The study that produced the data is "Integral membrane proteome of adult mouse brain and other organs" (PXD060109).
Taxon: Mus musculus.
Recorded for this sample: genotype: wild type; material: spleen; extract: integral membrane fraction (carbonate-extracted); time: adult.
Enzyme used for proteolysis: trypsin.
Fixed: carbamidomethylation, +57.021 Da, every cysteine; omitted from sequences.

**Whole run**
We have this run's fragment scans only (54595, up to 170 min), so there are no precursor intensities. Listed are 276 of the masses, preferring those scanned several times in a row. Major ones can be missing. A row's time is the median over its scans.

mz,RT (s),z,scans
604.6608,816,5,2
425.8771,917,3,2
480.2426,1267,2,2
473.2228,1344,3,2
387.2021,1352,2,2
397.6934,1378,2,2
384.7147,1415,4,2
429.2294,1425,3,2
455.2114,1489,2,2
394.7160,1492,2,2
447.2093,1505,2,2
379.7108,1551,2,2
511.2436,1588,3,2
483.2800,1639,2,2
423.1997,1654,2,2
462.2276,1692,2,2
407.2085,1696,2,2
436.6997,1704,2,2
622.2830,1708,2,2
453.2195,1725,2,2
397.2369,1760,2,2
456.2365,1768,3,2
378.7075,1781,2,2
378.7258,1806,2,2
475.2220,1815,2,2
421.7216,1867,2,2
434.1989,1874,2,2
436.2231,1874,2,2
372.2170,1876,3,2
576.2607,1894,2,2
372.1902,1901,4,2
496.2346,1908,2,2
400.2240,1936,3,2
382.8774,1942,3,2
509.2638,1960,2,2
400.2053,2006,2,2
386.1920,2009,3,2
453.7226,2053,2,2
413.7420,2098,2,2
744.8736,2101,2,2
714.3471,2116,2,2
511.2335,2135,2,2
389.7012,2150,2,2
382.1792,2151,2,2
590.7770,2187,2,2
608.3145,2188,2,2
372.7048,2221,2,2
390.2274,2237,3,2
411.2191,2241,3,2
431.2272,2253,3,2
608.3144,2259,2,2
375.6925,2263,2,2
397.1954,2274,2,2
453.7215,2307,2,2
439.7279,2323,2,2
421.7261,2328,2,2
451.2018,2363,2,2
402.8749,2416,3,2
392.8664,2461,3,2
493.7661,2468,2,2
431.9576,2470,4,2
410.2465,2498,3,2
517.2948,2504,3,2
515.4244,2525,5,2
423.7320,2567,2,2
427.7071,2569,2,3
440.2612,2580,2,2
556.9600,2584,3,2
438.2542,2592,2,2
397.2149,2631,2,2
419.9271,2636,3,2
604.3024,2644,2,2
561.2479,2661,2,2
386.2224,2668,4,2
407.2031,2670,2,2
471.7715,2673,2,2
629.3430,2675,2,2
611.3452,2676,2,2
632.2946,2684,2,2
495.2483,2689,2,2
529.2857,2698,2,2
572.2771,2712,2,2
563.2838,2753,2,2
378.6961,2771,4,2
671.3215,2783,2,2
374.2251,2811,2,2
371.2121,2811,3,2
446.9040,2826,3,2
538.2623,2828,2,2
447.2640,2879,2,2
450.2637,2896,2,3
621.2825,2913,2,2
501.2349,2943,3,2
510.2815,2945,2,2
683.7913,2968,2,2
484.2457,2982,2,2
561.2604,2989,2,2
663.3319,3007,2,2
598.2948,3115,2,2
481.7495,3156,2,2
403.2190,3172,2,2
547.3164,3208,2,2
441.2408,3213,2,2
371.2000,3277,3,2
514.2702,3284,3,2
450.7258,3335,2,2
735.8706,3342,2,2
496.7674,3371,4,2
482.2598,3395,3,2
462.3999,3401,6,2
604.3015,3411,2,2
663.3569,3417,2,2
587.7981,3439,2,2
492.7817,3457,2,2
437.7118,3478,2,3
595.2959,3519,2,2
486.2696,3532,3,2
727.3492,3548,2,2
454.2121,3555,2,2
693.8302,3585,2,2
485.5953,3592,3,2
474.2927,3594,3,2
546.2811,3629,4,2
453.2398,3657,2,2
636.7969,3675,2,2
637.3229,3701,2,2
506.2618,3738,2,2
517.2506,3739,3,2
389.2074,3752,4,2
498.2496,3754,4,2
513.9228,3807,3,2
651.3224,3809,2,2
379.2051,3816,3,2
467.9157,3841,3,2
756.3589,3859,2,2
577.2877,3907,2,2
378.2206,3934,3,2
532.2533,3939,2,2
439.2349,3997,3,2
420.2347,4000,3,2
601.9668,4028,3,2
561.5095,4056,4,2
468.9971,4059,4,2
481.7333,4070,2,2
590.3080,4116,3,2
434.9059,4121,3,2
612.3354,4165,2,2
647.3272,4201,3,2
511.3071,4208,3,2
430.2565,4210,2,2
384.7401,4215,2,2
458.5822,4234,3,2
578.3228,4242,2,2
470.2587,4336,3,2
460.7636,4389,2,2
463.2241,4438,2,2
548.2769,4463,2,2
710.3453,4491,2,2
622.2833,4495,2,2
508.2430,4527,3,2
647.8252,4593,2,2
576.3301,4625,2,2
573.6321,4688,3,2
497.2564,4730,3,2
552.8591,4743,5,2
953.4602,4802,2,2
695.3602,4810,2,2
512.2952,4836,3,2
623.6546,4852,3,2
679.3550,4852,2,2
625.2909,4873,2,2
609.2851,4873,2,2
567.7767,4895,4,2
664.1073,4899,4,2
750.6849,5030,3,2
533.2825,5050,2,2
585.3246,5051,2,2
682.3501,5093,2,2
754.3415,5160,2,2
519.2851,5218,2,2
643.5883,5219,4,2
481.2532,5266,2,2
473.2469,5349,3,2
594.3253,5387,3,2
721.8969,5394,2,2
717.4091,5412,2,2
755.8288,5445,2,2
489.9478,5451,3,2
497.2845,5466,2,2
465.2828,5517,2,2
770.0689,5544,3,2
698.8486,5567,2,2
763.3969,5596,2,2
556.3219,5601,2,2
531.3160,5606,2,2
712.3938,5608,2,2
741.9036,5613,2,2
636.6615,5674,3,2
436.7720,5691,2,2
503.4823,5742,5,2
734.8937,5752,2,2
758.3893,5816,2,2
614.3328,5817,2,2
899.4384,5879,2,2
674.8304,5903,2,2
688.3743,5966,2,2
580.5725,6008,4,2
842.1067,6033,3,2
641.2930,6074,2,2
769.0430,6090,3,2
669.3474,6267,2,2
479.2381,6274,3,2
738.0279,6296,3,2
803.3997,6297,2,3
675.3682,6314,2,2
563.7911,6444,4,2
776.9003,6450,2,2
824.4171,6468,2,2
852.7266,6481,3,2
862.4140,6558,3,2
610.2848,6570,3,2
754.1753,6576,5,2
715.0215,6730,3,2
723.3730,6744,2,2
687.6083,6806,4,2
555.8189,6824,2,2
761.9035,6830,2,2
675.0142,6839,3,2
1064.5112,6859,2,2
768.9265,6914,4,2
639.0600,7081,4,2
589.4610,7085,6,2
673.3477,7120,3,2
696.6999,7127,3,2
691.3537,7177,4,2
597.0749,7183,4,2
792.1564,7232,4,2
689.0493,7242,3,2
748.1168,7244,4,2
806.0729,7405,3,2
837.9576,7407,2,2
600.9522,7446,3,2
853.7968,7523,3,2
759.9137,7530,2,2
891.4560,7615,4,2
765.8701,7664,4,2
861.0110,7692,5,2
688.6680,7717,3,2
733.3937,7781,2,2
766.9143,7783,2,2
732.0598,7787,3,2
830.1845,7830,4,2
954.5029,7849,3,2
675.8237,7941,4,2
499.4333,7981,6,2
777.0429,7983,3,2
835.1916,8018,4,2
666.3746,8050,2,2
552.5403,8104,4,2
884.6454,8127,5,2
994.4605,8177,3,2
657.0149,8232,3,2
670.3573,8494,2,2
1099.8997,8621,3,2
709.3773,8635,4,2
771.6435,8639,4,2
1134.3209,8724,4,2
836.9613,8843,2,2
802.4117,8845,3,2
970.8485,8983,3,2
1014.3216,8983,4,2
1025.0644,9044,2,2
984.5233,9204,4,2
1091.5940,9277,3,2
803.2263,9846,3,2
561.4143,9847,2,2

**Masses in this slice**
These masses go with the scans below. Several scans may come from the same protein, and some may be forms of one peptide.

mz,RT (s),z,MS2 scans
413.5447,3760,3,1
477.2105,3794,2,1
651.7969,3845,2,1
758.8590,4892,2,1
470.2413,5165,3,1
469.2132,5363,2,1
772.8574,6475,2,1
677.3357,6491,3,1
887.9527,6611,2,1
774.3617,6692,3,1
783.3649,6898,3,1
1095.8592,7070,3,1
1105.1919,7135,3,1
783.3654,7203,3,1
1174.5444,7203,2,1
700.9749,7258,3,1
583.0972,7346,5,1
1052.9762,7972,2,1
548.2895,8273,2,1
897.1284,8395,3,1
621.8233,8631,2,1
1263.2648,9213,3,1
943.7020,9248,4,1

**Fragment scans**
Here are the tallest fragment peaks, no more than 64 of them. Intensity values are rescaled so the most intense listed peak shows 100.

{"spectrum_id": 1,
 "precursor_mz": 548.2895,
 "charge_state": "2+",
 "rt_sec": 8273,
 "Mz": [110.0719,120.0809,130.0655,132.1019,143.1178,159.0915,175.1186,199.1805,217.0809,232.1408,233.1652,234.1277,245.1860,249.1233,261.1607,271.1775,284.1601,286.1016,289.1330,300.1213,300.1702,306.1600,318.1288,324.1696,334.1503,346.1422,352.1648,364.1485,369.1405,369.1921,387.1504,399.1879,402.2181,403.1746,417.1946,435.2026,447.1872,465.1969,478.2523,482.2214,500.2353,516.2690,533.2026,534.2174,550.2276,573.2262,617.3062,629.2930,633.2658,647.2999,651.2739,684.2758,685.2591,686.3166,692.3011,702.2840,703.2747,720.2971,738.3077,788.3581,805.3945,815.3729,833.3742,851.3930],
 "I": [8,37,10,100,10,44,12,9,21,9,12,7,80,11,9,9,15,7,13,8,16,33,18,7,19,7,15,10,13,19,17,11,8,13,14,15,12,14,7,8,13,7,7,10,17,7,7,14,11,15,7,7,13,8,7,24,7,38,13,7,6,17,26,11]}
Proposed sequence: WFTDTSIIL
Confidence in the match: almost certain, 99%
Other contenders: nothing close
From: Guanine nucleotide-binding protein G(i) subunit alpha-2 (Gnai2, P08752) (or a close relative)
Interpreted peaks: 132.1019 y1, 245.1860 y2, 159.0915 W immonium, 720.2971 b6-H2O, 120.0809 F immonium, 306.1600 a2, 833.3742 b7-H2O, 217.0809 int TD, 334.1503 b2, 318.1288 int TDT, 550.2276 b4, 435.2026 b3, 417.1946 b3-H2O, 465.1969 int FTDT, 738.3077 b6, 633.2658 b5-H2O, 249.1233 int FT, 851.3930 b7, 364.1485 int FTD, 300.1213 int TDT-H2O, 346.1422 int FTD-H2O, 651.2739 b5

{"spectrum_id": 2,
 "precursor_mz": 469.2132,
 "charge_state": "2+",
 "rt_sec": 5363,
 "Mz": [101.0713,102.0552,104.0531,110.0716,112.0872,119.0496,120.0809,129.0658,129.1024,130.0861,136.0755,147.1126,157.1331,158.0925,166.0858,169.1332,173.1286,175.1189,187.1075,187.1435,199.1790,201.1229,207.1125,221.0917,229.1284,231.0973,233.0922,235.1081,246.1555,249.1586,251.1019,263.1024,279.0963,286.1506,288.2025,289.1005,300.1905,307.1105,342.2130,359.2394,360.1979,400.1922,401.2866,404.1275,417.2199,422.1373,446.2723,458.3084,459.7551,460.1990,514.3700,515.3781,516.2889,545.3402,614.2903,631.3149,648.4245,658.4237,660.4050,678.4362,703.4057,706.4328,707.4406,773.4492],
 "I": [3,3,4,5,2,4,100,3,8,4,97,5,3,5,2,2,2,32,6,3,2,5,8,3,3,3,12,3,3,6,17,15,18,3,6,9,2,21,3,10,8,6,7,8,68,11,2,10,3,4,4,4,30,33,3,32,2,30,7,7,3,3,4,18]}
Proposed sequence: (fo)-MFDVGGQR
Confidence in the match: more likely than not, 75%
Other contenders: nothing close
From: Guanine nucleotide-binding protein G(i) subunit alpha-2 (Gnai2, P08752) (or a close relative), if the peptide is right
Interpreted peaks: 120.0809 F immonium, 417.2199 y4, 631.3149 y6, 175.1189 y1, 516.2889 y5, 307.1105 b2, 263.1024 int FD, 422.1373 b3, 289.1005 b2-H2O, 404.1275 b3-H2O, 360.1979 y3, 400.1922 y4-NH3, 158.0925 y1-NH3, 104.0531 M immonium, 286.1506 y2-NH3, 101.0713 Q immonium, 235.1081 int FD-CO, 614.2903 y6-NH3, 112.0872 R-NH3 immonium

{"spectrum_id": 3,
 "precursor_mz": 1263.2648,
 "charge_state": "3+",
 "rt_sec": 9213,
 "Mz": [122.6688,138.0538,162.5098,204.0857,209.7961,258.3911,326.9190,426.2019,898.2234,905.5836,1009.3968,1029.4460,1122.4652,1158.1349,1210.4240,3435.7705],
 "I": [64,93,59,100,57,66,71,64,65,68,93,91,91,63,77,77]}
Proposed sequence: WIHCFEGVTAIIFCVALSAYDLVLAEDEEM(ox)NR
Confidence in the match: about even, 60%
Other contenders: nothing close
From: Guanine nucleotide-binding protein G(i) subunit alpha-2 (Gnai2, P08752), if the peptide is right
Interpreted peaks: 1009.3968 y8, 1122.4652 y9, 1029.4460 b8

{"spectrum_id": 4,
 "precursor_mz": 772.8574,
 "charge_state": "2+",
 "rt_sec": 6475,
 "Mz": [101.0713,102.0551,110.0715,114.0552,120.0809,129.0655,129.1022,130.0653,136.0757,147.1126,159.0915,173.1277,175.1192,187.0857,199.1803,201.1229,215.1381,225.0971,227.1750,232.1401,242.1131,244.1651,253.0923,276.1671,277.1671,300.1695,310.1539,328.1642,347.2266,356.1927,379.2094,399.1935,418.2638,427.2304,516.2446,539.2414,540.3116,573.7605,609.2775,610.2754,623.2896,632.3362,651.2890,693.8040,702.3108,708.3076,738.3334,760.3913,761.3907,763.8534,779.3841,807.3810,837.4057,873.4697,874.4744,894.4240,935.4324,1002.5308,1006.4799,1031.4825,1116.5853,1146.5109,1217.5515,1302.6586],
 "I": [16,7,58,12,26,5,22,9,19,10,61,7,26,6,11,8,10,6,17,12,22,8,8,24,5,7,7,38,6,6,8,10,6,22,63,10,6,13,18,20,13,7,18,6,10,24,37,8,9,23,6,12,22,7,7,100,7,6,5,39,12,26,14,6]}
Proposed sequence: (fo)-LWADHGVQACFGR
Confidence in the match: more likely than not, 80%
Other contenders: nothing close
From: Guanine nucleotide-binding protein G(i) subunit alpha-2 (Gnai2, P08752), if the peptide is right
Interpreted peaks: 894.4240 y8, 516.2446 y9++, 159.0915 W immonium, 110.0715 H immonium, 1031.4825 y9, 328.1642 b2, 738.3334 y6, 120.0809 F immonium, 1146.5109 y10, 175.1192 y1, 708.3076 b6, 763.8534 precursor-H2O++, 837.4057 y7, 610.2754 y5, 651.2890 b5, 609.2775 y11++, 101.0713 Q immonium, 1217.5515 y11, 573.7605 y10++, 623.2896 a5, 807.3810 b7, 232.1401 y2, 539.2414 y4, 702.3108 y12++, 253.0923 int DH, 379.2094 y3, 300.1695 a2, 310.1539 b2-H2O, 935.4324 b8, 225.0971 int DH-CO, 779.3841 a7, 356.1927 int GVQA, 693.8040 y12-NH3++, 1006.4799 b9

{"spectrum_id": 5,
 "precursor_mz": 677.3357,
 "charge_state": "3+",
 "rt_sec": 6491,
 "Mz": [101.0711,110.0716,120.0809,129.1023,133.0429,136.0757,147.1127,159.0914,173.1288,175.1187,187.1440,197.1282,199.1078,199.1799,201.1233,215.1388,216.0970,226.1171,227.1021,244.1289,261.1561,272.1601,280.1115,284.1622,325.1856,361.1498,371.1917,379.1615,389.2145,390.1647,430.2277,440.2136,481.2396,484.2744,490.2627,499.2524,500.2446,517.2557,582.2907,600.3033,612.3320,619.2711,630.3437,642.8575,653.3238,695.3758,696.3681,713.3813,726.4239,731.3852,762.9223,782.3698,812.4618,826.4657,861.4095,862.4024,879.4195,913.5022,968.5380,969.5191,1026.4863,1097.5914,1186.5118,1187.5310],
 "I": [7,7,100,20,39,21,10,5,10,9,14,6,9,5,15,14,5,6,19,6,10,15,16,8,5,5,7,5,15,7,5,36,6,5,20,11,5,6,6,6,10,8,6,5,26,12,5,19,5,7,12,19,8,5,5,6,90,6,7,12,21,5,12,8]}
Proposed sequence: ITQSSLTICFPEYTGANK
Confidence in the match: almost certain, 99%
Other contenders: nothing close
From: Guanine nucleotide-binding protein G(i) subunit alpha-2 (Gnai2, P08752)
Interpreted peaks: 120.0809 F immonium, 879.4195 y8, 133.0429 C(cam) immonium, 440.2136 y8++, 653.3238 y6, 136.0757 Y immonium, 1026.4863 y9, 129.1023 y1-H2O, 490.2627 y5, 713.3813 b7-H2O, 227.1021 int PE, 782.3698 y7, 201.1233 int SL, 389.2145 y4, 187.1440 a2, 215.1388 b2, 1186.5118 y10, 499.2524 b5-H2O, 612.3320 b6-H2O, 173.1288 int SL-CO, 261.1561 y2, 147.1127 y1, 199.1078 int PE-CO, 619.2711 int PEYTGA, 390.1647 int PEY, 101.0711 Q immonium, 731.3852 b7, 517.2557 b5, 244.1289 y2-NH3, 197.1282 b2-H2O, 630.3437 b6, 862.4024 y8-NH3, 325.1856 b3-H2O, 861.4095 y8-H2O, 826.4657 b8-H2O, 216.0970 int QS, 430.2277 b4

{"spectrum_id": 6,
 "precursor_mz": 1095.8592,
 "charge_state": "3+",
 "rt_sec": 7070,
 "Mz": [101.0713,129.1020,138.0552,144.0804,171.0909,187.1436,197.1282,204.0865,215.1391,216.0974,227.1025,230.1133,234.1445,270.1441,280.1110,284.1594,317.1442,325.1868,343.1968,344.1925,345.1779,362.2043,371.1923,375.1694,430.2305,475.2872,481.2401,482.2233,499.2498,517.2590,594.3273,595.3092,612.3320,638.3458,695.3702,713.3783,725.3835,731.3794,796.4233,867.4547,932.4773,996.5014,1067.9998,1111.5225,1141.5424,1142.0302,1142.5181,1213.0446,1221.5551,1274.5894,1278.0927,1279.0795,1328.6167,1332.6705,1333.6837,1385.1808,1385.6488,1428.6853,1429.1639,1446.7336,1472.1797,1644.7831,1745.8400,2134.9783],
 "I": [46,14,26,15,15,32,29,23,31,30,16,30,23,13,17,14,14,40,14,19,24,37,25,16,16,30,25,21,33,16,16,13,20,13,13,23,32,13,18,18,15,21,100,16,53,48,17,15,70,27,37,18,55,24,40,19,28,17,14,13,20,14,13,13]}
Compared with scan 5, the neutral mass is about 1255.57 Da heavier. The peaks in common include scan 5's b2, b4 and b5. Shifted by that mass, divided by the ion's charge: scan 5's y4 to 1644.7831 (y15 here), y5 to 1745.8400 (y16 here), y8 to 2134.9783 (y19 here), y8++ to 1067.9998 (y19++ here).
Proposed sequence: ITQSSLTICFPEYTGANKYDEAASYIQSK
Confidence in the match: almost certain, 99%
Other contenders: nothing close
From: Guanine nucleotide-binding protein G(i) subunit alpha-2 (Gnai2, P08752)
Interpreted peaks: 1067.9998 y19++, 1221.5551 y21++, 1328.6167 y23++, 1141.5424 y20++, 101.0713 Q immonium, 325.1868 b3-H2O, 362.2043 y3, 1278.0927 y22++, 499.2498 b5-H2O, 187.1436 a2, 725.3835 y6, 215.1391 b2, 216.0974 int QS, 230.1133 int TQ, 475.2872 y4, 197.1282 b2-H2O, 1385.6488 y12-NH3, 1274.5894 y11, 345.1779 y3-NH3, 234.1445 y2, 713.3783 b7-H2O, 996.5014 y9, 612.3320 b6-H2O, 1472.1797 y26++, 344.1925 y3-H2O, 796.4233 y7, 867.4547 y8, 1428.6853 y25++, 375.1694 int TIC, 227.1025 int PE, 430.2305 b4, 1111.5225 y10, 517.2590 b5, 1213.0446 y21-NH3++, 1644.7831 y15, 317.1442 int TQS, 129.1020 y1-H2O, 343.1968 b3, 638.3458 y5, 1745.8400 y16, 2134.9783 y19

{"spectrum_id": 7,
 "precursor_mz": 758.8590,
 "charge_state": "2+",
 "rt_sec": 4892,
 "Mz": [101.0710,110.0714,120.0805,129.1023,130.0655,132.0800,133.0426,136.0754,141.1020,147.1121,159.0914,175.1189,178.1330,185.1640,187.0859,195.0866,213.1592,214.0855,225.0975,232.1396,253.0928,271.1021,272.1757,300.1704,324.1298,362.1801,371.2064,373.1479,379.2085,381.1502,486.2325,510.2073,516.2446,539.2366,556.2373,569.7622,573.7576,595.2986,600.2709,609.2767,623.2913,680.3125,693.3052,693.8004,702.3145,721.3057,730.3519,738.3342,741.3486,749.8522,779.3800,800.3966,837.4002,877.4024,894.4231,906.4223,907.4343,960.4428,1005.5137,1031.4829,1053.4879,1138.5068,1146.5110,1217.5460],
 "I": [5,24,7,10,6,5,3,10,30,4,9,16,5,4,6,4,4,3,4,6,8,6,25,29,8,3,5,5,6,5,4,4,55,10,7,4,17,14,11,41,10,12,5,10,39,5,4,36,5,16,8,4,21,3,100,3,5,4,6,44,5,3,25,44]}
Proposed sequence: LWADHGVQACFGR
Confidence in the match: almost certain, 99%
Other contenders: nothing close
From: Guanine nucleotide-binding protein G(i) subunit alpha-2 (Gnai2, P08752)
Interpreted peaks: 894.4231 y8, 516.2446 y9++, 1031.4829 y9, 1217.5460 y11, 609.2767 y11++, 702.3145 y12++, 738.3342 y6, 300.1704 b2, 1146.5110 y10, 272.1757 a2, 110.0714 H immonium, 837.4002 y7, 573.7576 y10++, 175.1189 y1, 749.8522 precursor-H2O++, 595.2986 a5, 680.3125 b6, 600.2709 y11-H2O++, 693.8004 y12-NH3++, 623.2913 b5, 539.2366 y4, 159.0914 W immonium, 324.1298 int ADH, 253.0928 int DH, 779.3800 b7, 120.0805 F immonium, 232.1396 y2, 379.2085 y3, 907.4343 b8, 101.0710 Q immonium, 693.3052 y12-H2O++, 721.3057 y6-NH3, 381.1502 int ADHG, 371.2064 b3, 373.1479 int WAD, 195.0866 int HG, 510.2073 int WADH, 225.0975 int DH-CO, 486.2325 b4, 569.7622 b10++, 877.4024 y8-NH3, 1138.5068 b10, 133.0426 C(cam) immonium, 362.1801 y3-NH3

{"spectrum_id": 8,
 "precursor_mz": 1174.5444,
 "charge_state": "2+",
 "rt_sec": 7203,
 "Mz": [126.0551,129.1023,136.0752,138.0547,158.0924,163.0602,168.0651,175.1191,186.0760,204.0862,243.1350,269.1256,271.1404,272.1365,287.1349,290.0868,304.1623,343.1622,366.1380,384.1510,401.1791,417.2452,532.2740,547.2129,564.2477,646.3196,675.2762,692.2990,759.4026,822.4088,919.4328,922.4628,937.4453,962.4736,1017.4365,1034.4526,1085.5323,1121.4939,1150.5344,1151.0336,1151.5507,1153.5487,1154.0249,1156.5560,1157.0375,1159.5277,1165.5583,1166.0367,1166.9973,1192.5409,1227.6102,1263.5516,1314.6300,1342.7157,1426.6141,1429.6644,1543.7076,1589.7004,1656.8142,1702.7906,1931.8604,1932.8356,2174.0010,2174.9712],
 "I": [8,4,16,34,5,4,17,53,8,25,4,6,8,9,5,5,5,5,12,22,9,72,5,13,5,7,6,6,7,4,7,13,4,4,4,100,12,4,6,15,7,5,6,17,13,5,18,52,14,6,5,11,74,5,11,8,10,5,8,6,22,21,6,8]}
Proposed sequence: (fo)-SREYQLNDSAAYYLNDLER
Confidence in the match: more likely than not, 80%
Other contenders: S(fo)REYQLNDSAAYYLNDLER (less likely, 5%)
Positional isomers that this scan does not fully resolve.
From: Guanine nucleotide-binding protein G(i) subunit alpha-2 (Gnai2, P08752)
Interpreted peaks (best match): 1034.4526 b8, 1314.6300 y11, 417.2452 y3, 175.1191 y1, 1166.0367 precursor-NH3++, 384.1510 b3-NH3, 1931.8604 b16, 1165.5583 precursor-H2O++, 1156.5560 y9, 136.0752 Y immonium, 547.2129 b4-NH3, 922.4628 y7, 1085.5323 y8, 1426.6141 b12, 1263.5516 b11, 1543.7076 y13, 272.1365 b2, 401.1791 b3, 1656.8142 y14, 1429.6644 y12, 919.4328 b7, 759.4026 y6, 646.3196 y5, 1702.7906 b14, 1192.5409 b10, 2174.0010 b18, 675.2762 b5-NH3, 692.2990 b5, 343.1622 int LND, 1227.6102 y10, 158.0924 y1-NH3, 304.1623 y2, 564.2477 b4, 1589.7004 b13, 532.2740 y4, 287.1349 y2-NH3, 1017.4365 b8-NH3, 243.1350 int LE, 1121.4939 b9

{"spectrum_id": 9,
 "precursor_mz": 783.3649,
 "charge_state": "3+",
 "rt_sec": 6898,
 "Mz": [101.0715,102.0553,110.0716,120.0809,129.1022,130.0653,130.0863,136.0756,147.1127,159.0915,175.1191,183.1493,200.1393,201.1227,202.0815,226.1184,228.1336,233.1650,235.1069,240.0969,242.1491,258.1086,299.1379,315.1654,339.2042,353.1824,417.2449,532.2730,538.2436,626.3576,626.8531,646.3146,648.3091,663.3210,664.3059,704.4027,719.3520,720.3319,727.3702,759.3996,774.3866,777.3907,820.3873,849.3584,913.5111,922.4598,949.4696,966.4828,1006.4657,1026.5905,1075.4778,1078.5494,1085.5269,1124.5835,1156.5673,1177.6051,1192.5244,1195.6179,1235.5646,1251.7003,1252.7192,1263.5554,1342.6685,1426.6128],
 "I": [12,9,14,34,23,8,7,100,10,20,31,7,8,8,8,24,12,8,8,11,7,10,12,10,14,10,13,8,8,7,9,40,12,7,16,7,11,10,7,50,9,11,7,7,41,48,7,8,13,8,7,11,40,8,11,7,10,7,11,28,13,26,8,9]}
Proposed sequence: SREYQLNDS(fo)AAYYLNDLER
Confidence in the match: more likely than not, 80%
Other contenders: nothing close
From: Guanine nucleotide-binding protein G(i) subunit alpha-2 (Gnai2, P08752), if the peptide is right
Interpreted peaks: 136.0756 Y immonium, 759.3996 y6, 922.4598 y7, 646.3146 y5, 1085.5269 y8, 175.1191 y1, 1263.5554 b11, 664.3059 b5, 417.2449 y3, 1006.4657 b8, 228.1336 int LN, 101.0715 Q immonium, 1156.5673 y9, 777.3907 b6, 240.0969 int S(fo)AA-H2O, 1235.5646 a11, 720.3319 y12-H2O++, 258.1086 int S(fo)AA, 1192.5244 b10, 102.0553 E immonium, 1426.6128 b12, 235.1069 int AY, 532.2730 y4, 200.1393 int LN-CO, 242.1491 int QL

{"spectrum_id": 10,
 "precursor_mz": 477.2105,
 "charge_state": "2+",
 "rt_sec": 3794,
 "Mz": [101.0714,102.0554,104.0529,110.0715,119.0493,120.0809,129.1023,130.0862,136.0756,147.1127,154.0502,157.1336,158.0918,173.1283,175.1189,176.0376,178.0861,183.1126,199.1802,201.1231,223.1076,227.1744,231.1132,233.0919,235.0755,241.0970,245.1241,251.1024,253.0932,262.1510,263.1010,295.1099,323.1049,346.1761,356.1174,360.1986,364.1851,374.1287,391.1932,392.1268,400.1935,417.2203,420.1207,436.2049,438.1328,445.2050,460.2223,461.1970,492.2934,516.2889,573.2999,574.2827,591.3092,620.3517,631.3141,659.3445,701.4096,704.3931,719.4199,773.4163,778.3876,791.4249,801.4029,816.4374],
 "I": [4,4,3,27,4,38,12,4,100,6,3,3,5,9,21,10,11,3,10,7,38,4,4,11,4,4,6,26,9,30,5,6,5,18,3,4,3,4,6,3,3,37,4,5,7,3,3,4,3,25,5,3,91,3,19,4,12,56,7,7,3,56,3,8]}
Proposed sequence: (fo)-M(ox)FDVGGQR
Confidence in the match: highly likely, 90%
Other contenders: nothing close
From: Guanine nucleotide-binding protein G(i) subunit alpha-2 (Gnai2, P08752) (or a close relative)
Interpreted peaks: 120.0809 F immonium, 417.2203 y4, 516.2889 y5, 175.1189 y1, 631.3141 y6, 176.0376 b1, 438.1328 b3, 295.1099 a2, 158.0918 y1-NH3, 323.1049 b2, 420.1207 b3-H2O, 360.1986 y3, 101.0714 Q immonium, 400.1935 y4-NH3, 104.0529 M immonium, 778.3876 y7

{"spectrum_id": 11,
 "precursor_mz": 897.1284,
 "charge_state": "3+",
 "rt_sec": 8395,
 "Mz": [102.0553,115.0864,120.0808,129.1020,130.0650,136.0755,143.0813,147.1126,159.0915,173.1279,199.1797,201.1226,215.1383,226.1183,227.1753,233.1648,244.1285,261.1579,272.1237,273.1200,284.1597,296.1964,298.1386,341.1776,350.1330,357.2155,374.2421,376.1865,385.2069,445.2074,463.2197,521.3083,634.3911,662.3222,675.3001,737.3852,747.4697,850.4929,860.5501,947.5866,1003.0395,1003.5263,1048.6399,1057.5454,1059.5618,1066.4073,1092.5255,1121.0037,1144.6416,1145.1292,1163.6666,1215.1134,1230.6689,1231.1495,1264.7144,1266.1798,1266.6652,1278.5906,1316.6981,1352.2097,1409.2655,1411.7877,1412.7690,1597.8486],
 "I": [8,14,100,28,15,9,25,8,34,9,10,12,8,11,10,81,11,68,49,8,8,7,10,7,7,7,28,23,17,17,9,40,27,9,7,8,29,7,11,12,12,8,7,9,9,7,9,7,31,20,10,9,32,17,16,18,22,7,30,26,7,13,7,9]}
Proposed sequence: LFDSICNNKWFTDTSIILFLNK
Confidence in the match: almost certain, 99%
Other contenders: nothing close
From: Guanine nucleotide-binding protein G(i) subunit alpha-2 (Gnai2, P08752) (or a close relative)
Interpreted peaks: 120.0808 F immonium, 233.1648 a2, 261.1579 b2, 521.3083 y4, 159.0915 W immonium, 747.4697 y6, 129.1020 y1-H2O, 374.2421 y3, 634.3911 y5, 376.1865 b3, 445.2074 b4-H2O, 1264.7144 y11, 1411.7877 y12, 947.5866 y8, 201.1226 int SI, 244.1285 y2-NH3, 860.5501 y7, 1163.6666 y10, 199.1797 int II-CO, 227.1753 int II, 1597.8486 y13, 1057.5454 y17++, 463.2197 b4, 1092.5255 b9, 173.1279 int SI-CO, 1215.1134 b20++, 147.1126 y1, 1048.6399 y9, 1278.5906 b10, 350.1330 int FDS, 357.2155 y3-NH3

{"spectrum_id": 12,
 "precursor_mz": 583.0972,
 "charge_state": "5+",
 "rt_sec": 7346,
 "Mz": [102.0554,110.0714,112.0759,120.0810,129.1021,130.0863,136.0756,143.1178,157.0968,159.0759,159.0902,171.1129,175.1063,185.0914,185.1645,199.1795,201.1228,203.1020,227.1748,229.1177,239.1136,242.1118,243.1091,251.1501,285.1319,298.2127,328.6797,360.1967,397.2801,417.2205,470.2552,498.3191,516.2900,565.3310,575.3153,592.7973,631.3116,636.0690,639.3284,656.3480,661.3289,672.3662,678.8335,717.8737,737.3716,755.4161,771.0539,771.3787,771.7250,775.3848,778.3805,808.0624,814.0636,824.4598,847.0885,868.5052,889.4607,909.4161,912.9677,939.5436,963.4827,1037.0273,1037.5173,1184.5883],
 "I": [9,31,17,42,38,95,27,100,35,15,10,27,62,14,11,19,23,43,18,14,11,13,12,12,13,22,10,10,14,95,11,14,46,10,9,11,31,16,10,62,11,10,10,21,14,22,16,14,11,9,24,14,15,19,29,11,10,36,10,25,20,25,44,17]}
Against scan 10, the neutral mass is about 1958.04 Da heavier. Recurring here: scan 10's y3, y4, y5, y6 and y7.
Proposed sequence: TTGIVETHFTFKDLHFKMFDVGGQR
Confidence in the match: almost certain, 99%
Other contenders: nothing close
From: Guanine nucleotide-binding protein G(i) subunit alpha-2 (Gnai2, P08752) (or a close relative)
Interpreted peaks: 143.1178 int GI-CO, 417.2205 y4, 175.1063 a2, 516.2900 y5, 1037.5173 y9, 203.1020 b2, 120.0810 F immonium, 129.1021 int VG-CO, 909.4161 y8, 157.0968 int VG, 110.0714 H immonium, 631.3116 y6, 847.0885 y21+++, 171.1129 int GI, 1037.0273 y17++, 778.3805 y7, 201.1228 int VE-CO, 717.8737 y12++, 963.4827 y16++, 1184.5883 y10, 771.0539 y19+++, 159.0759 int TG, 814.0636 y20+++, 229.1177 int VE, 737.3716 y18+++, 185.0914 b2-H2O, 285.1319 int HF, 242.1118 b3-H2O, 251.1501 int LH, 243.1091 int GGQ, 592.7973 y10++, 661.3289 y11++, 239.1136 int TH, 360.1967 y3, 912.9677 y15++, 102.0554 E immonium, 775.3848 y13++

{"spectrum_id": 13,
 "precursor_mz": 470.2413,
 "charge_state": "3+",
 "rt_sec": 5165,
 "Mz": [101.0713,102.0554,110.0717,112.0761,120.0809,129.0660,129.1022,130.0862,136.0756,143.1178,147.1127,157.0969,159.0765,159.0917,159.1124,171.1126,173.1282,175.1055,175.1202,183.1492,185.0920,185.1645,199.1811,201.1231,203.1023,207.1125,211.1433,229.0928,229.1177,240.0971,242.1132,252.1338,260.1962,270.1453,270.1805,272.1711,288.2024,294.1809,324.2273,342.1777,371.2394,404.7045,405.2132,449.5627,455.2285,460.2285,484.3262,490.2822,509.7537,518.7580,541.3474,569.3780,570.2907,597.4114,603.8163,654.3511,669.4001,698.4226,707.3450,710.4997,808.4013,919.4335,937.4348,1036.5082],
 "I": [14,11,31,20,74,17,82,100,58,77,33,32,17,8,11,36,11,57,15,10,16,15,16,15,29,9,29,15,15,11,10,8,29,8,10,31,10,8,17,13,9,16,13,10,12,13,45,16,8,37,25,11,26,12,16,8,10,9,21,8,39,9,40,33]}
Proposed sequence: TTGIVETHFT(fo)FK
Confidence in the match: highly likely, 90%
Other contenders: nothing close
From: Guanine nucleotide-binding protein G(i) subunit alpha-2 (Gnai2, P08752) (or a close relative)
Interpreted peaks: 130.0862 y1-NH3, 129.1022 y1-H2O, 143.1178 int GI-CO, 120.0809 F immonium, 175.1055 a2, 937.4348 y7, 808.4013 y6, 518.7580 y8++, 171.1126 int GI, 1036.5082 y8, 147.1127 y1, 110.0717 H immonium, 203.1023 b2, 570.2907 y4, 707.3450 y5, 159.0765 int TG, 603.8163 y10++, 404.7045 y6++, 185.0920 b2-H2O, 229.1177 int VE, 201.1231 int VE-CO, 405.2132 y3-H2O, 102.0554 E immonium, 242.1132 b3-H2O, 270.1805 int GIV, 919.4335 y7-H2O, 509.7537 y8-H2O++, 294.1809 y2

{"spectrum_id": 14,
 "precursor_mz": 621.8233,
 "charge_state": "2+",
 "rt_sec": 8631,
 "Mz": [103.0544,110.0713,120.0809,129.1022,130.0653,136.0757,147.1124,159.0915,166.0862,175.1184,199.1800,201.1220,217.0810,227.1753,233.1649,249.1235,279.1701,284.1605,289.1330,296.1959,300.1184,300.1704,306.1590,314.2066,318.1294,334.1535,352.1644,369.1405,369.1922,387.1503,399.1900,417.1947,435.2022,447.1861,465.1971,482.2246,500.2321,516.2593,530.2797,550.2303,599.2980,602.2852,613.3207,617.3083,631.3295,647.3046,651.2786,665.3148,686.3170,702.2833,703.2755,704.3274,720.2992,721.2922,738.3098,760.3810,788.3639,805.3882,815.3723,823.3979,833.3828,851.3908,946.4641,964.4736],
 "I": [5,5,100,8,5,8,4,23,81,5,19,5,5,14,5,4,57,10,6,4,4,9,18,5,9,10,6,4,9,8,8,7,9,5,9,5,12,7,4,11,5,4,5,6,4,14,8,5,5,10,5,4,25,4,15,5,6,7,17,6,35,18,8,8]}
Compared with scan 1, this peptide measures about 147.07 Da heavier. The peaks in common include scan 1's b2, b3, b4, b5, b6 and b7. Shifted by that mass: that scan's y1 to 279.1701 (y2 here).
Proposed sequence: WFTDTSIILF
Confidence in the match: almost certain, 99%
Other contenders: nothing close
From: Guanine nucleotide-binding protein G(i) subunit alpha-2 (Gnai2, P08752) (or a close relative)
Interpreted peaks: 120.0809 F immonium, 166.0862 y1, 279.1701 y2, 833.3828 b7-H2O, 720.2992 b6-H2O, 159.0915 W immonium, 199.1800 int II-CO, 306.1590 a2, 851.3908 b7, 738.3098 b6, 227.1753 int II, 550.2303 b4, 334.1535 b2, 435.2022 b3, 465.1971 int FTDT, 318.1294 int TDT, 946.4641 b8-H2O, 651.2786 b5, 964.4736 b8, 417.1947 b3-H2O, 823.3979 a7, 201.1220 int SI, 314.2066 int SII, 217.0810 int TD, 296.1959 int SII-H2O, 249.1235 int FT, 300.1184 int TDT-H2O

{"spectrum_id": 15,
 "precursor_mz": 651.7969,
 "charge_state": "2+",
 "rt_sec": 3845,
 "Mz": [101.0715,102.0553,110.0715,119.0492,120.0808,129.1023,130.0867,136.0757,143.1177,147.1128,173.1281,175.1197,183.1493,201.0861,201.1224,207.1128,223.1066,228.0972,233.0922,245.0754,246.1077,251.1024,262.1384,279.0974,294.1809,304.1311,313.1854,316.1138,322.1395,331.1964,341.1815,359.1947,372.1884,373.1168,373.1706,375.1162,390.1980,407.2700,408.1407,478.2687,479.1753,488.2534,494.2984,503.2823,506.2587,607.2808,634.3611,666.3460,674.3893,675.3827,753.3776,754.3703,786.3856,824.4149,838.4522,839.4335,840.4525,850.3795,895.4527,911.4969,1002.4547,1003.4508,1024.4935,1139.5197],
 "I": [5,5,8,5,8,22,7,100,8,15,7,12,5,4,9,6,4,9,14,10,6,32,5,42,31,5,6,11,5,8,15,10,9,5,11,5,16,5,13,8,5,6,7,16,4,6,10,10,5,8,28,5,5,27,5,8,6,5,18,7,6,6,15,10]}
Proposed sequence: YDEAASYIQS(fo)K
Confidence in the match: highly likely, 90%
Other contenders: nothing close
From: Guanine nucleotide-binding protein G(i) subunit alpha-2 (Gnai2, P08752)
Interpreted peaks: 136.0757 Y immonium, 279.0974 b2, 251.1024 a2, 753.3776 y6, 824.4149 y7, 129.1023 y1-H2O, 895.4527 y8, 390.1980 y3, 503.2823 y4, 1024.4935 y9, 147.1128 y1, 408.1407 b3, 316.1138 int DEA, 373.1706 y3-NH3, 666.3460 y5, 245.0754 int DE, 1139.5197 y10, 372.1884 y3-H2O, 130.0867 y1-NH3, 262.1384 y2, 101.0715 Q immonium, 102.0553 E immonium, 479.1753 b4, 304.1311 int ASY-H2O, 322.1395 int ASY, 201.0861 int EA

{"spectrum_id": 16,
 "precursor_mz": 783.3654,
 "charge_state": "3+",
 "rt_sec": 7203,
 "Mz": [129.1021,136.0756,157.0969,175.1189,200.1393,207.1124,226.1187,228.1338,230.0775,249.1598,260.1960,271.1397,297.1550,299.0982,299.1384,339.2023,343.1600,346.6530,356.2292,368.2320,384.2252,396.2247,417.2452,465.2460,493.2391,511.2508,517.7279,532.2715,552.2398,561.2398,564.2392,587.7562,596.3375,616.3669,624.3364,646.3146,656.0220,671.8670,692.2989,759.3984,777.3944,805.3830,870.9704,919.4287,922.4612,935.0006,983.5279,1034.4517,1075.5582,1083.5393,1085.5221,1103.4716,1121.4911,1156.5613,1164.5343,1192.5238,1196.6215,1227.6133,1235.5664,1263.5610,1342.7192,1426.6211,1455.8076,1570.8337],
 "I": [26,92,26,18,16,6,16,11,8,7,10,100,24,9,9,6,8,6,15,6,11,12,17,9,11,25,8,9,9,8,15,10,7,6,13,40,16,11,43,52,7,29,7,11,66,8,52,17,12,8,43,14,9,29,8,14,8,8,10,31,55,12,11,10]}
Proposed sequence: S(fo)REYQLNDSAAYYLNDLER
Confidence in the match: about even, 45%
Other contenders: (fo)-SREYQLNDSAAYYLNDLER (less likely, 30%)
Positional isomers that this scan does not fully resolve.
From: Guanine nucleotide-binding protein G(i) subunit alpha-2 (Gnai2, P08752), if the peptide is right
Interpreted peaks (best match): 136.0756 Y immonium, 922.4612 y7, 759.3984 y6, 692.2989 b5, 1085.5221 y8, 646.3146 y5, 1263.5610 b11, 1156.5613 y9, 805.3830 b6, 511.2508 int AYYL, 175.1189 y1, 1034.4517 b8, 417.2452 y3, 200.1393 int LN-CO, 564.2392 b4, 1192.5238 b10, 1103.4716 b9-H2O, 1426.6211 b12, 228.1338 int LN, 919.4287 b7, 587.7562 b10-H2O++, 1235.5664 a11, 552.2398 b9-H2O++, 1121.4911 b9, 532.2715 y4, 561.2398 b9++, 343.1600 int LND, 230.0775 int ND, 517.7279 b8++, 346.6530 b5++

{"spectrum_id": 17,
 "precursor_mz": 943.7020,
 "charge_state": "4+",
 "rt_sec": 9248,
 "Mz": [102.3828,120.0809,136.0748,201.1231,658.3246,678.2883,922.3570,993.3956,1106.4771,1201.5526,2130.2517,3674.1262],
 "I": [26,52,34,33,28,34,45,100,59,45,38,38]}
Proposed sequence: WIHCFEGVTAIIFCVALSAYDLVLAEDEEMNR
Confidence in the match: about even, 60%
Other contenders: nothing close
From: Guanine nucleotide-binding protein G(i) subunit alpha-2 (Gnai2, P08752), if the peptide is right
Interpreted peaks: 993.3956 y8, 1106.4771 y9, 120.0809 F immonium, 922.3570 y7, 1201.5526 b10, 678.2883 y5, 136.0748 Y immonium, 201.1231 int VT

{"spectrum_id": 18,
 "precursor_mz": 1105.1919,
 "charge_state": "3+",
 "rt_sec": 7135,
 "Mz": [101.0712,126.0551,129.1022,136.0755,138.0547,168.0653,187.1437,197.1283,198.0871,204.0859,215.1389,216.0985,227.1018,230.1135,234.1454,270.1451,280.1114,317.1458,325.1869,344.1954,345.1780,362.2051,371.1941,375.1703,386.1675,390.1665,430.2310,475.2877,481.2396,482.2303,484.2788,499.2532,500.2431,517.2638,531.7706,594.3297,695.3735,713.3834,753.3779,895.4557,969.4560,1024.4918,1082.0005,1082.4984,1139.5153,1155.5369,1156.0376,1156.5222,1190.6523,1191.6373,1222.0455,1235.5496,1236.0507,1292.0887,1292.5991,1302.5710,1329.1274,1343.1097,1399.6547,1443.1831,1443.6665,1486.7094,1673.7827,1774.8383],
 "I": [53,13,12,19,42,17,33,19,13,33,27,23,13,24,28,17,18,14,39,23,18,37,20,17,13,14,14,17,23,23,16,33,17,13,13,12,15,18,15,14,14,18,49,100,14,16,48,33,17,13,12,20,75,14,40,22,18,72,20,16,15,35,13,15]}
Relative to scan 6, this peptide measures about 28.00 Da heavier. The peaks in common include scan 6's b2, b4, b5, y2, y3 and y4. Moved by the same mass: that scan's y6 to 753.3779, y8 to 895.4557, y9 to 1024.4918, y10 to 1139.5153, y11 to 1302.5710.
Proposed sequence: ITQSSLTICFPEYTGANKYDEAAS(fo)YIQSK
Confidence in the match: highly likely, 85%
Other contenders: nothing close
From: Guanine nucleotide-binding protein G(i) subunit alpha-2 (Gnai2, P08752)
Interpreted peaks: 1082.4984 y19++ M+1, 101.0712 Q immonium, 1082.0005 y19++, 1292.5991 y22++ M+1, 325.1869 b3-H2O, 362.2051 y3, 499.2532 b5-H2O, 187.1437 a2, 234.1454 y2, 215.1389 b2, 230.1135 int TGA, 344.1954 y3-H2O, 1302.5710 y11, 1235.5496 y21++, 197.1283 b2-H2O, 136.0755 Y immonium, 713.3834 b7-H2O, 1024.4918 y9, 345.1780 y3-NH3, 475.2877 y4, 375.1703 int TIC, 500.2431 b5-NH3, 1155.5369 y20++, 753.3779 y6, 317.1458 int TQS, 1292.0887 y22++, 390.1665 int PEY, 895.4557 y8, 430.2310 b4, 1139.5153 y10, 517.2638 b5, 129.1022 y1-H2O

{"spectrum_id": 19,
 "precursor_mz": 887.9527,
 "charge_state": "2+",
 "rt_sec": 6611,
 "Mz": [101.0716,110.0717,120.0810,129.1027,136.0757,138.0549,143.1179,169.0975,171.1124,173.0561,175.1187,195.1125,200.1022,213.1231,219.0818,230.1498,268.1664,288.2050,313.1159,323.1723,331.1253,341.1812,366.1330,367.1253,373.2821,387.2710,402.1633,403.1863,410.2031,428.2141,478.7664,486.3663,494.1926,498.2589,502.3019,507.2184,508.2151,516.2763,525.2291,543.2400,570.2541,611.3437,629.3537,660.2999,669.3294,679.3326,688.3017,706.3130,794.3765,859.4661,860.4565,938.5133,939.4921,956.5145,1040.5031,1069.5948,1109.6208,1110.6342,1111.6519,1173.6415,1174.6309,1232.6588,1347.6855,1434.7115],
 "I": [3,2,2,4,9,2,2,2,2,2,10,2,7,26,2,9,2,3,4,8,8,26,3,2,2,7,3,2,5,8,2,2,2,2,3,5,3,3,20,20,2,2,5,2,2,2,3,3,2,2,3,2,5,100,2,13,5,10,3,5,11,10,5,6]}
Proposed sequence: (fo)-IAQSDYIPTQQDVLR
Confidence in the match: highly likely, 85%
Other contenders: nothing close
From: Guanine nucleotide-binding protein G(i) subunit alpha-2 (Gnai2, P08752)
Interpreted peaks: 956.5145 y8, 341.1812 b3, 213.1231 b2, 543.2400 b5, 525.2291 b5-H2O, 1069.5948 y9, 175.1187 y1, 1232.6588 y10, 136.0757 Y immonium, 323.1723 b3-H2O, 428.2141 b4, 331.1253 int QSD, 200.1022 int AQ, 387.2710 y3, 1434.7115 y12, 410.2031 b4-H2O, 939.4921 y8-NH3, 1347.6855 y11, 313.1159 int QSD-H2O, 402.1633 int AQSD, 706.3130 b6, 288.2050 y2, 688.3017 b6-H2O, 101.0716 Q immonium, 502.3019 y4, 938.5133 y8-H2O, 478.7664 y8++, 859.4661 y7, 570.2541 int PTQQD, 195.1125 b2-H2O

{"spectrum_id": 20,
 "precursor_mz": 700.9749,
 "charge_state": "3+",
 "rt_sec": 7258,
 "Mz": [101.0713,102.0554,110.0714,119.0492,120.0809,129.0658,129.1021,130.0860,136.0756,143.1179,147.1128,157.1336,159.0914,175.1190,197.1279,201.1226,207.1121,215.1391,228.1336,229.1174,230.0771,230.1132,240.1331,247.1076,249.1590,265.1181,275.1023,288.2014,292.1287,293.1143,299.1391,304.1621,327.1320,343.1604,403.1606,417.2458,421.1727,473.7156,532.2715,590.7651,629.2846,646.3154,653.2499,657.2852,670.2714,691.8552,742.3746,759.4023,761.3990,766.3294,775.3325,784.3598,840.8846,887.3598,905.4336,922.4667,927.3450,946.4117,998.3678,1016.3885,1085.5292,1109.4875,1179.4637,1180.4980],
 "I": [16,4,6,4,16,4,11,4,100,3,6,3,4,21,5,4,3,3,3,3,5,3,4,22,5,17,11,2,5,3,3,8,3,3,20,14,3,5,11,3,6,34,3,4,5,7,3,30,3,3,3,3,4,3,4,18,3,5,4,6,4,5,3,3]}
Proposed sequence: no peptide assigned

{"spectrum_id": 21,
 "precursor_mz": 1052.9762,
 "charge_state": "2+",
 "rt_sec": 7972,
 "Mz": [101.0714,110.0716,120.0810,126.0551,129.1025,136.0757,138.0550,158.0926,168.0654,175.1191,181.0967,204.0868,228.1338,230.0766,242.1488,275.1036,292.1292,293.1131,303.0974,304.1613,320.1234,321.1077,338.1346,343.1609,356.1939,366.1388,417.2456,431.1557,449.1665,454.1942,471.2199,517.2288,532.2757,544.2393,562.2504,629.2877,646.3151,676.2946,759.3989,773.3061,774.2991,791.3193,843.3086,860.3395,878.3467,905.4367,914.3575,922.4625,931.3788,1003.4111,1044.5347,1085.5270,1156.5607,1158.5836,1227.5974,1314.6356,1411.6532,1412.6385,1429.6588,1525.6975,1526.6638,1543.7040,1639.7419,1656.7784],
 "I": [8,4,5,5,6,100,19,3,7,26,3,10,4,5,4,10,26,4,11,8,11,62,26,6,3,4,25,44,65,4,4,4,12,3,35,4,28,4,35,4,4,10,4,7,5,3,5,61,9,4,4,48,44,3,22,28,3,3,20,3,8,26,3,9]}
Proposed sequence: (fo)-EYQLNDSAAYYLNDLER
Confidence in the match: highly likely, 90%
Other contenders: nothing close
From: Guanine nucleotide-binding protein G(i) subunit alpha-2 (Gnai2, P08752)
Interpreted peaks: 136.0757 Y immonium, 449.1665 b3, 321.1077 b2, 922.4625 y7, 1085.5270 y8, 431.1557 b3-H2O, 1156.5607 y9, 759.3989 y6, 562.2504 b4, 646.3151 y5, 1314.6356 y11, 292.1292 int YQ, 1543.7040 y13, 175.1191 y1, 417.2456 y3, 1227.5974 y10, 1429.6588 y12, 532.2757 y4, 303.0974 b2-H2O, 791.3193 b6, 1656.7784 y14, 931.3788 b8-H2O, 1526.6638 y13-NH3, 101.0714 Q immonium, 304.1613 y2, 860.3395 b7-H2O, 343.1609 int LND, 878.3467 b7, 230.0766 int ND, 676.2946 b5, 293.1131 a2, 242.1488 int QL, 774.2991 b6-NH3, 228.1338 int LN, 773.3061 b6-H2O, 471.2199 int QLND, 629.2877 y5-NH3, 356.1939 int QLN, 1412.6385 y12-NH3, 158.0926 y1-NH3, 544.2393 b4-H2O, 905.4367 y7-NH3, 1411.6532 y12-H2O, 1525.6975 y13-H2O

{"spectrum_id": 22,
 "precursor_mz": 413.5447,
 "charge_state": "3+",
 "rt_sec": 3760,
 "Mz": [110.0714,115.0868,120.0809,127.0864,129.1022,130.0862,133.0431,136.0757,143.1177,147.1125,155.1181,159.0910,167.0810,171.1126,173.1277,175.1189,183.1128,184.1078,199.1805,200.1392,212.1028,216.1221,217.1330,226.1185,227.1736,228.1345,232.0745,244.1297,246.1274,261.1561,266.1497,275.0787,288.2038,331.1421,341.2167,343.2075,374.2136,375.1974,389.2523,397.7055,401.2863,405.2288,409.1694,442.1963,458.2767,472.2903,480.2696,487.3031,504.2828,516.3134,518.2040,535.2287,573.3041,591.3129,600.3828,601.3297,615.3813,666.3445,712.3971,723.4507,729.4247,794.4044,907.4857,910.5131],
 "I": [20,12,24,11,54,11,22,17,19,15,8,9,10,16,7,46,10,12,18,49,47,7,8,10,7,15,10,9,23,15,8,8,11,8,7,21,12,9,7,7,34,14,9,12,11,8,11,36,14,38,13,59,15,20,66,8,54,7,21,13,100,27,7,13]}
Proposed sequence: KLFDSICNNK
Confidence in the match: almost certain, 99%
Other contenders: nothing close
From: Guanine nucleotide-binding protein G(i) subunit alpha-2 (Gnai2, P08752) (or a close relative)
Interpreted peaks: 535.2287 y4, 129.1022 y1-H2O, 120.0809 F immonium, 133.0431 C(cam) immonium, 591.3129 b5, 261.1561 y2, 147.1125 y1, 573.3041 b5-H2O, 504.2828 b4, 518.2040 y4-NH3, 130.0862 y1-NH3, 375.1974 y3, 244.1297 y2-NH3, 389.2523 b3

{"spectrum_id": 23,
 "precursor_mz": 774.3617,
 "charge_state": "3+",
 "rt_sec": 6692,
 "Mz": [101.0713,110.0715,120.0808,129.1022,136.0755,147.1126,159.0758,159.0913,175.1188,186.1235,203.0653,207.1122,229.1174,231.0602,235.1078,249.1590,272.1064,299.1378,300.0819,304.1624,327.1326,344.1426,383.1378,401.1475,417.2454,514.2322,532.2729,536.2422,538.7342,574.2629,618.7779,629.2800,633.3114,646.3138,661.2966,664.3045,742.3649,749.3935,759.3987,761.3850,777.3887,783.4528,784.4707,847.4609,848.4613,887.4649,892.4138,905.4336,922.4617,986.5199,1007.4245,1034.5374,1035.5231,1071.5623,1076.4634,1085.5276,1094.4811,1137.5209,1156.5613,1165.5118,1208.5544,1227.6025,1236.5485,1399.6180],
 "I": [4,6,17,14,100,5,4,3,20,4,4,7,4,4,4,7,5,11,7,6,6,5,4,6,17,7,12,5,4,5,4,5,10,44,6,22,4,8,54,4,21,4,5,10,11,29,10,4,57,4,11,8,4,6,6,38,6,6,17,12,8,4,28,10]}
Relative to scan 21, the neutral mass is about 216.13 Da heavier. The peaks in common include scan 21's y3, y4, y5, y6, y7, y8, y9 and y10. Moved by the same mass: that scan's b5 to 892.4138 (b7 here), b7 to 1094.4811 (b9 here).
Proposed sequence: SREYQLN(deam)DSAAYYLNDLER
Confidence in the match: almost certain, 99%
Other contenders: nothing close
From: Guanine nucleotide-binding protein G(i) subunit alpha-2 (Gnai2, P08752)
Interpreted peaks: 136.0755 Y immonium, 922.4617 y7, 759.3987 y6, 646.3138 y5, 1085.5276 y8, 1236.5485 b11, 664.3045 b5, 777.3887 b6, 175.1188 y1, 1156.5613 y9, 417.2454 y3, 532.2729 y4, 1165.5118 b10, 299.1378 int YY-CO, 1399.6180 b12, 892.4138 b7, 1208.5544 a11, 749.3935 a6, 207.1122 int AY-CO, 1094.4811 b9, 327.1326 int YY, 304.1624 y2, 1137.5209 a10, 1076.4634 b9-H2O, 536.2422 b4, 344.1426 int LN(deam)D, 538.7342 b9-H2O++, 1227.6025 y10, 229.1174 int LN(deam), 159.0758 int SA, 905.4336 y7-NH3, 231.0602 int N(deam)D, 101.0713 Q immonium, 235.1078 int AY, 618.7779 b11++, 203.0653 int DS

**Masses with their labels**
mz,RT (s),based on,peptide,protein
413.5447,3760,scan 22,KLFDSICNNK,Gnai2 (or a close relative)
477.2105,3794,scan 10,(fo)-M(ox)FDVGGQR,Gnai2 (or a close relative)
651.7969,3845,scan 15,YDEAASYIQS(fo)K,Gnai2
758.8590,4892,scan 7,LWADHGVQACFGR,Gnai2
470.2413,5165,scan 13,TTGIVETHFT(fo)FK,Gnai2 (or a close relative)
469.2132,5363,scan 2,(fo)-MFDVGGQR (uncertain),"Gnai2 (or a close relative), if the peptide is right"
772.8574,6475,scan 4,(fo)-LWADHGVQACFGR (uncertain),"Gnai2, if the peptide is right"
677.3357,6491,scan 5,ITQSSLTICFPEYTGANK,Gnai2
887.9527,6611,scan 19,(fo)-IAQSDYIPTQQDVLR,Gnai2
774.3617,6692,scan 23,SREYQLN(deam)DSAAYYLNDLER,Gnai2
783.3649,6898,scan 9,SREYQLNDS(fo)AAYYLNDLER (uncertain),"Gnai2, if the peptide is right"
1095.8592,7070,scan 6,ITQSSLTICFPEYTGANKYDEAASYIQSK,Gnai2
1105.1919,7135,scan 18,ITQSSLTICFPEYTGANKYDEAAS(fo)YIQSK,Gnai2
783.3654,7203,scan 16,S(fo)REYQLNDSAAYYLNDLER (only a guess),"Gnai2, if the peptide is right"
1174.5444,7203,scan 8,(fo)-SREYQLNDSAAYYLNDLER (site uncertain),Gnai2
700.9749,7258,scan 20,unknown,-
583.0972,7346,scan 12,TTGIVETHFTFKDLHFKMFDVGGQR,Gnai2 (or a close relative)
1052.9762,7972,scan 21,(fo)-EYQLNDSAAYYLNDLER,Gnai2
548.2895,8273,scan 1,WFTDTSIIL,Gnai2 (or a close relative)
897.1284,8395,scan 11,LFDSICNNKWFTDTSIILFLNK,Gnai2 (or a close relative)
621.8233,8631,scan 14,WFTDTSIILF,Gnai2 (or a close relative)
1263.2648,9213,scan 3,WIHCFEGVTAIIFCVALSAYDLVLAEDEEM(ox)NR (uncertain),"Gnai2, if the peptide is right"
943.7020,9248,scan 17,WIHCFEGVTAIIFCVALSAYDLVLAEDEEMNR (uncertain),"Gnai2, if the peptide is right"

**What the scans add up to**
- Scans 1, 5, 6, 7, 8, 10, 11, 12, 13, 14, 15, 18, 19, 21, 22 and 23: 14 peptides of Guanine nucleotide-binding protein G(i) subunit alpha-2 (Gnai2, P08752). These scans cover residues 131-177, 182-206, 249-271 and 279-307 of its 355 residues. 7 of the peptides could also come from a close relative. Scans 2, 3, 4, 9, 16 and 17 may belong here too.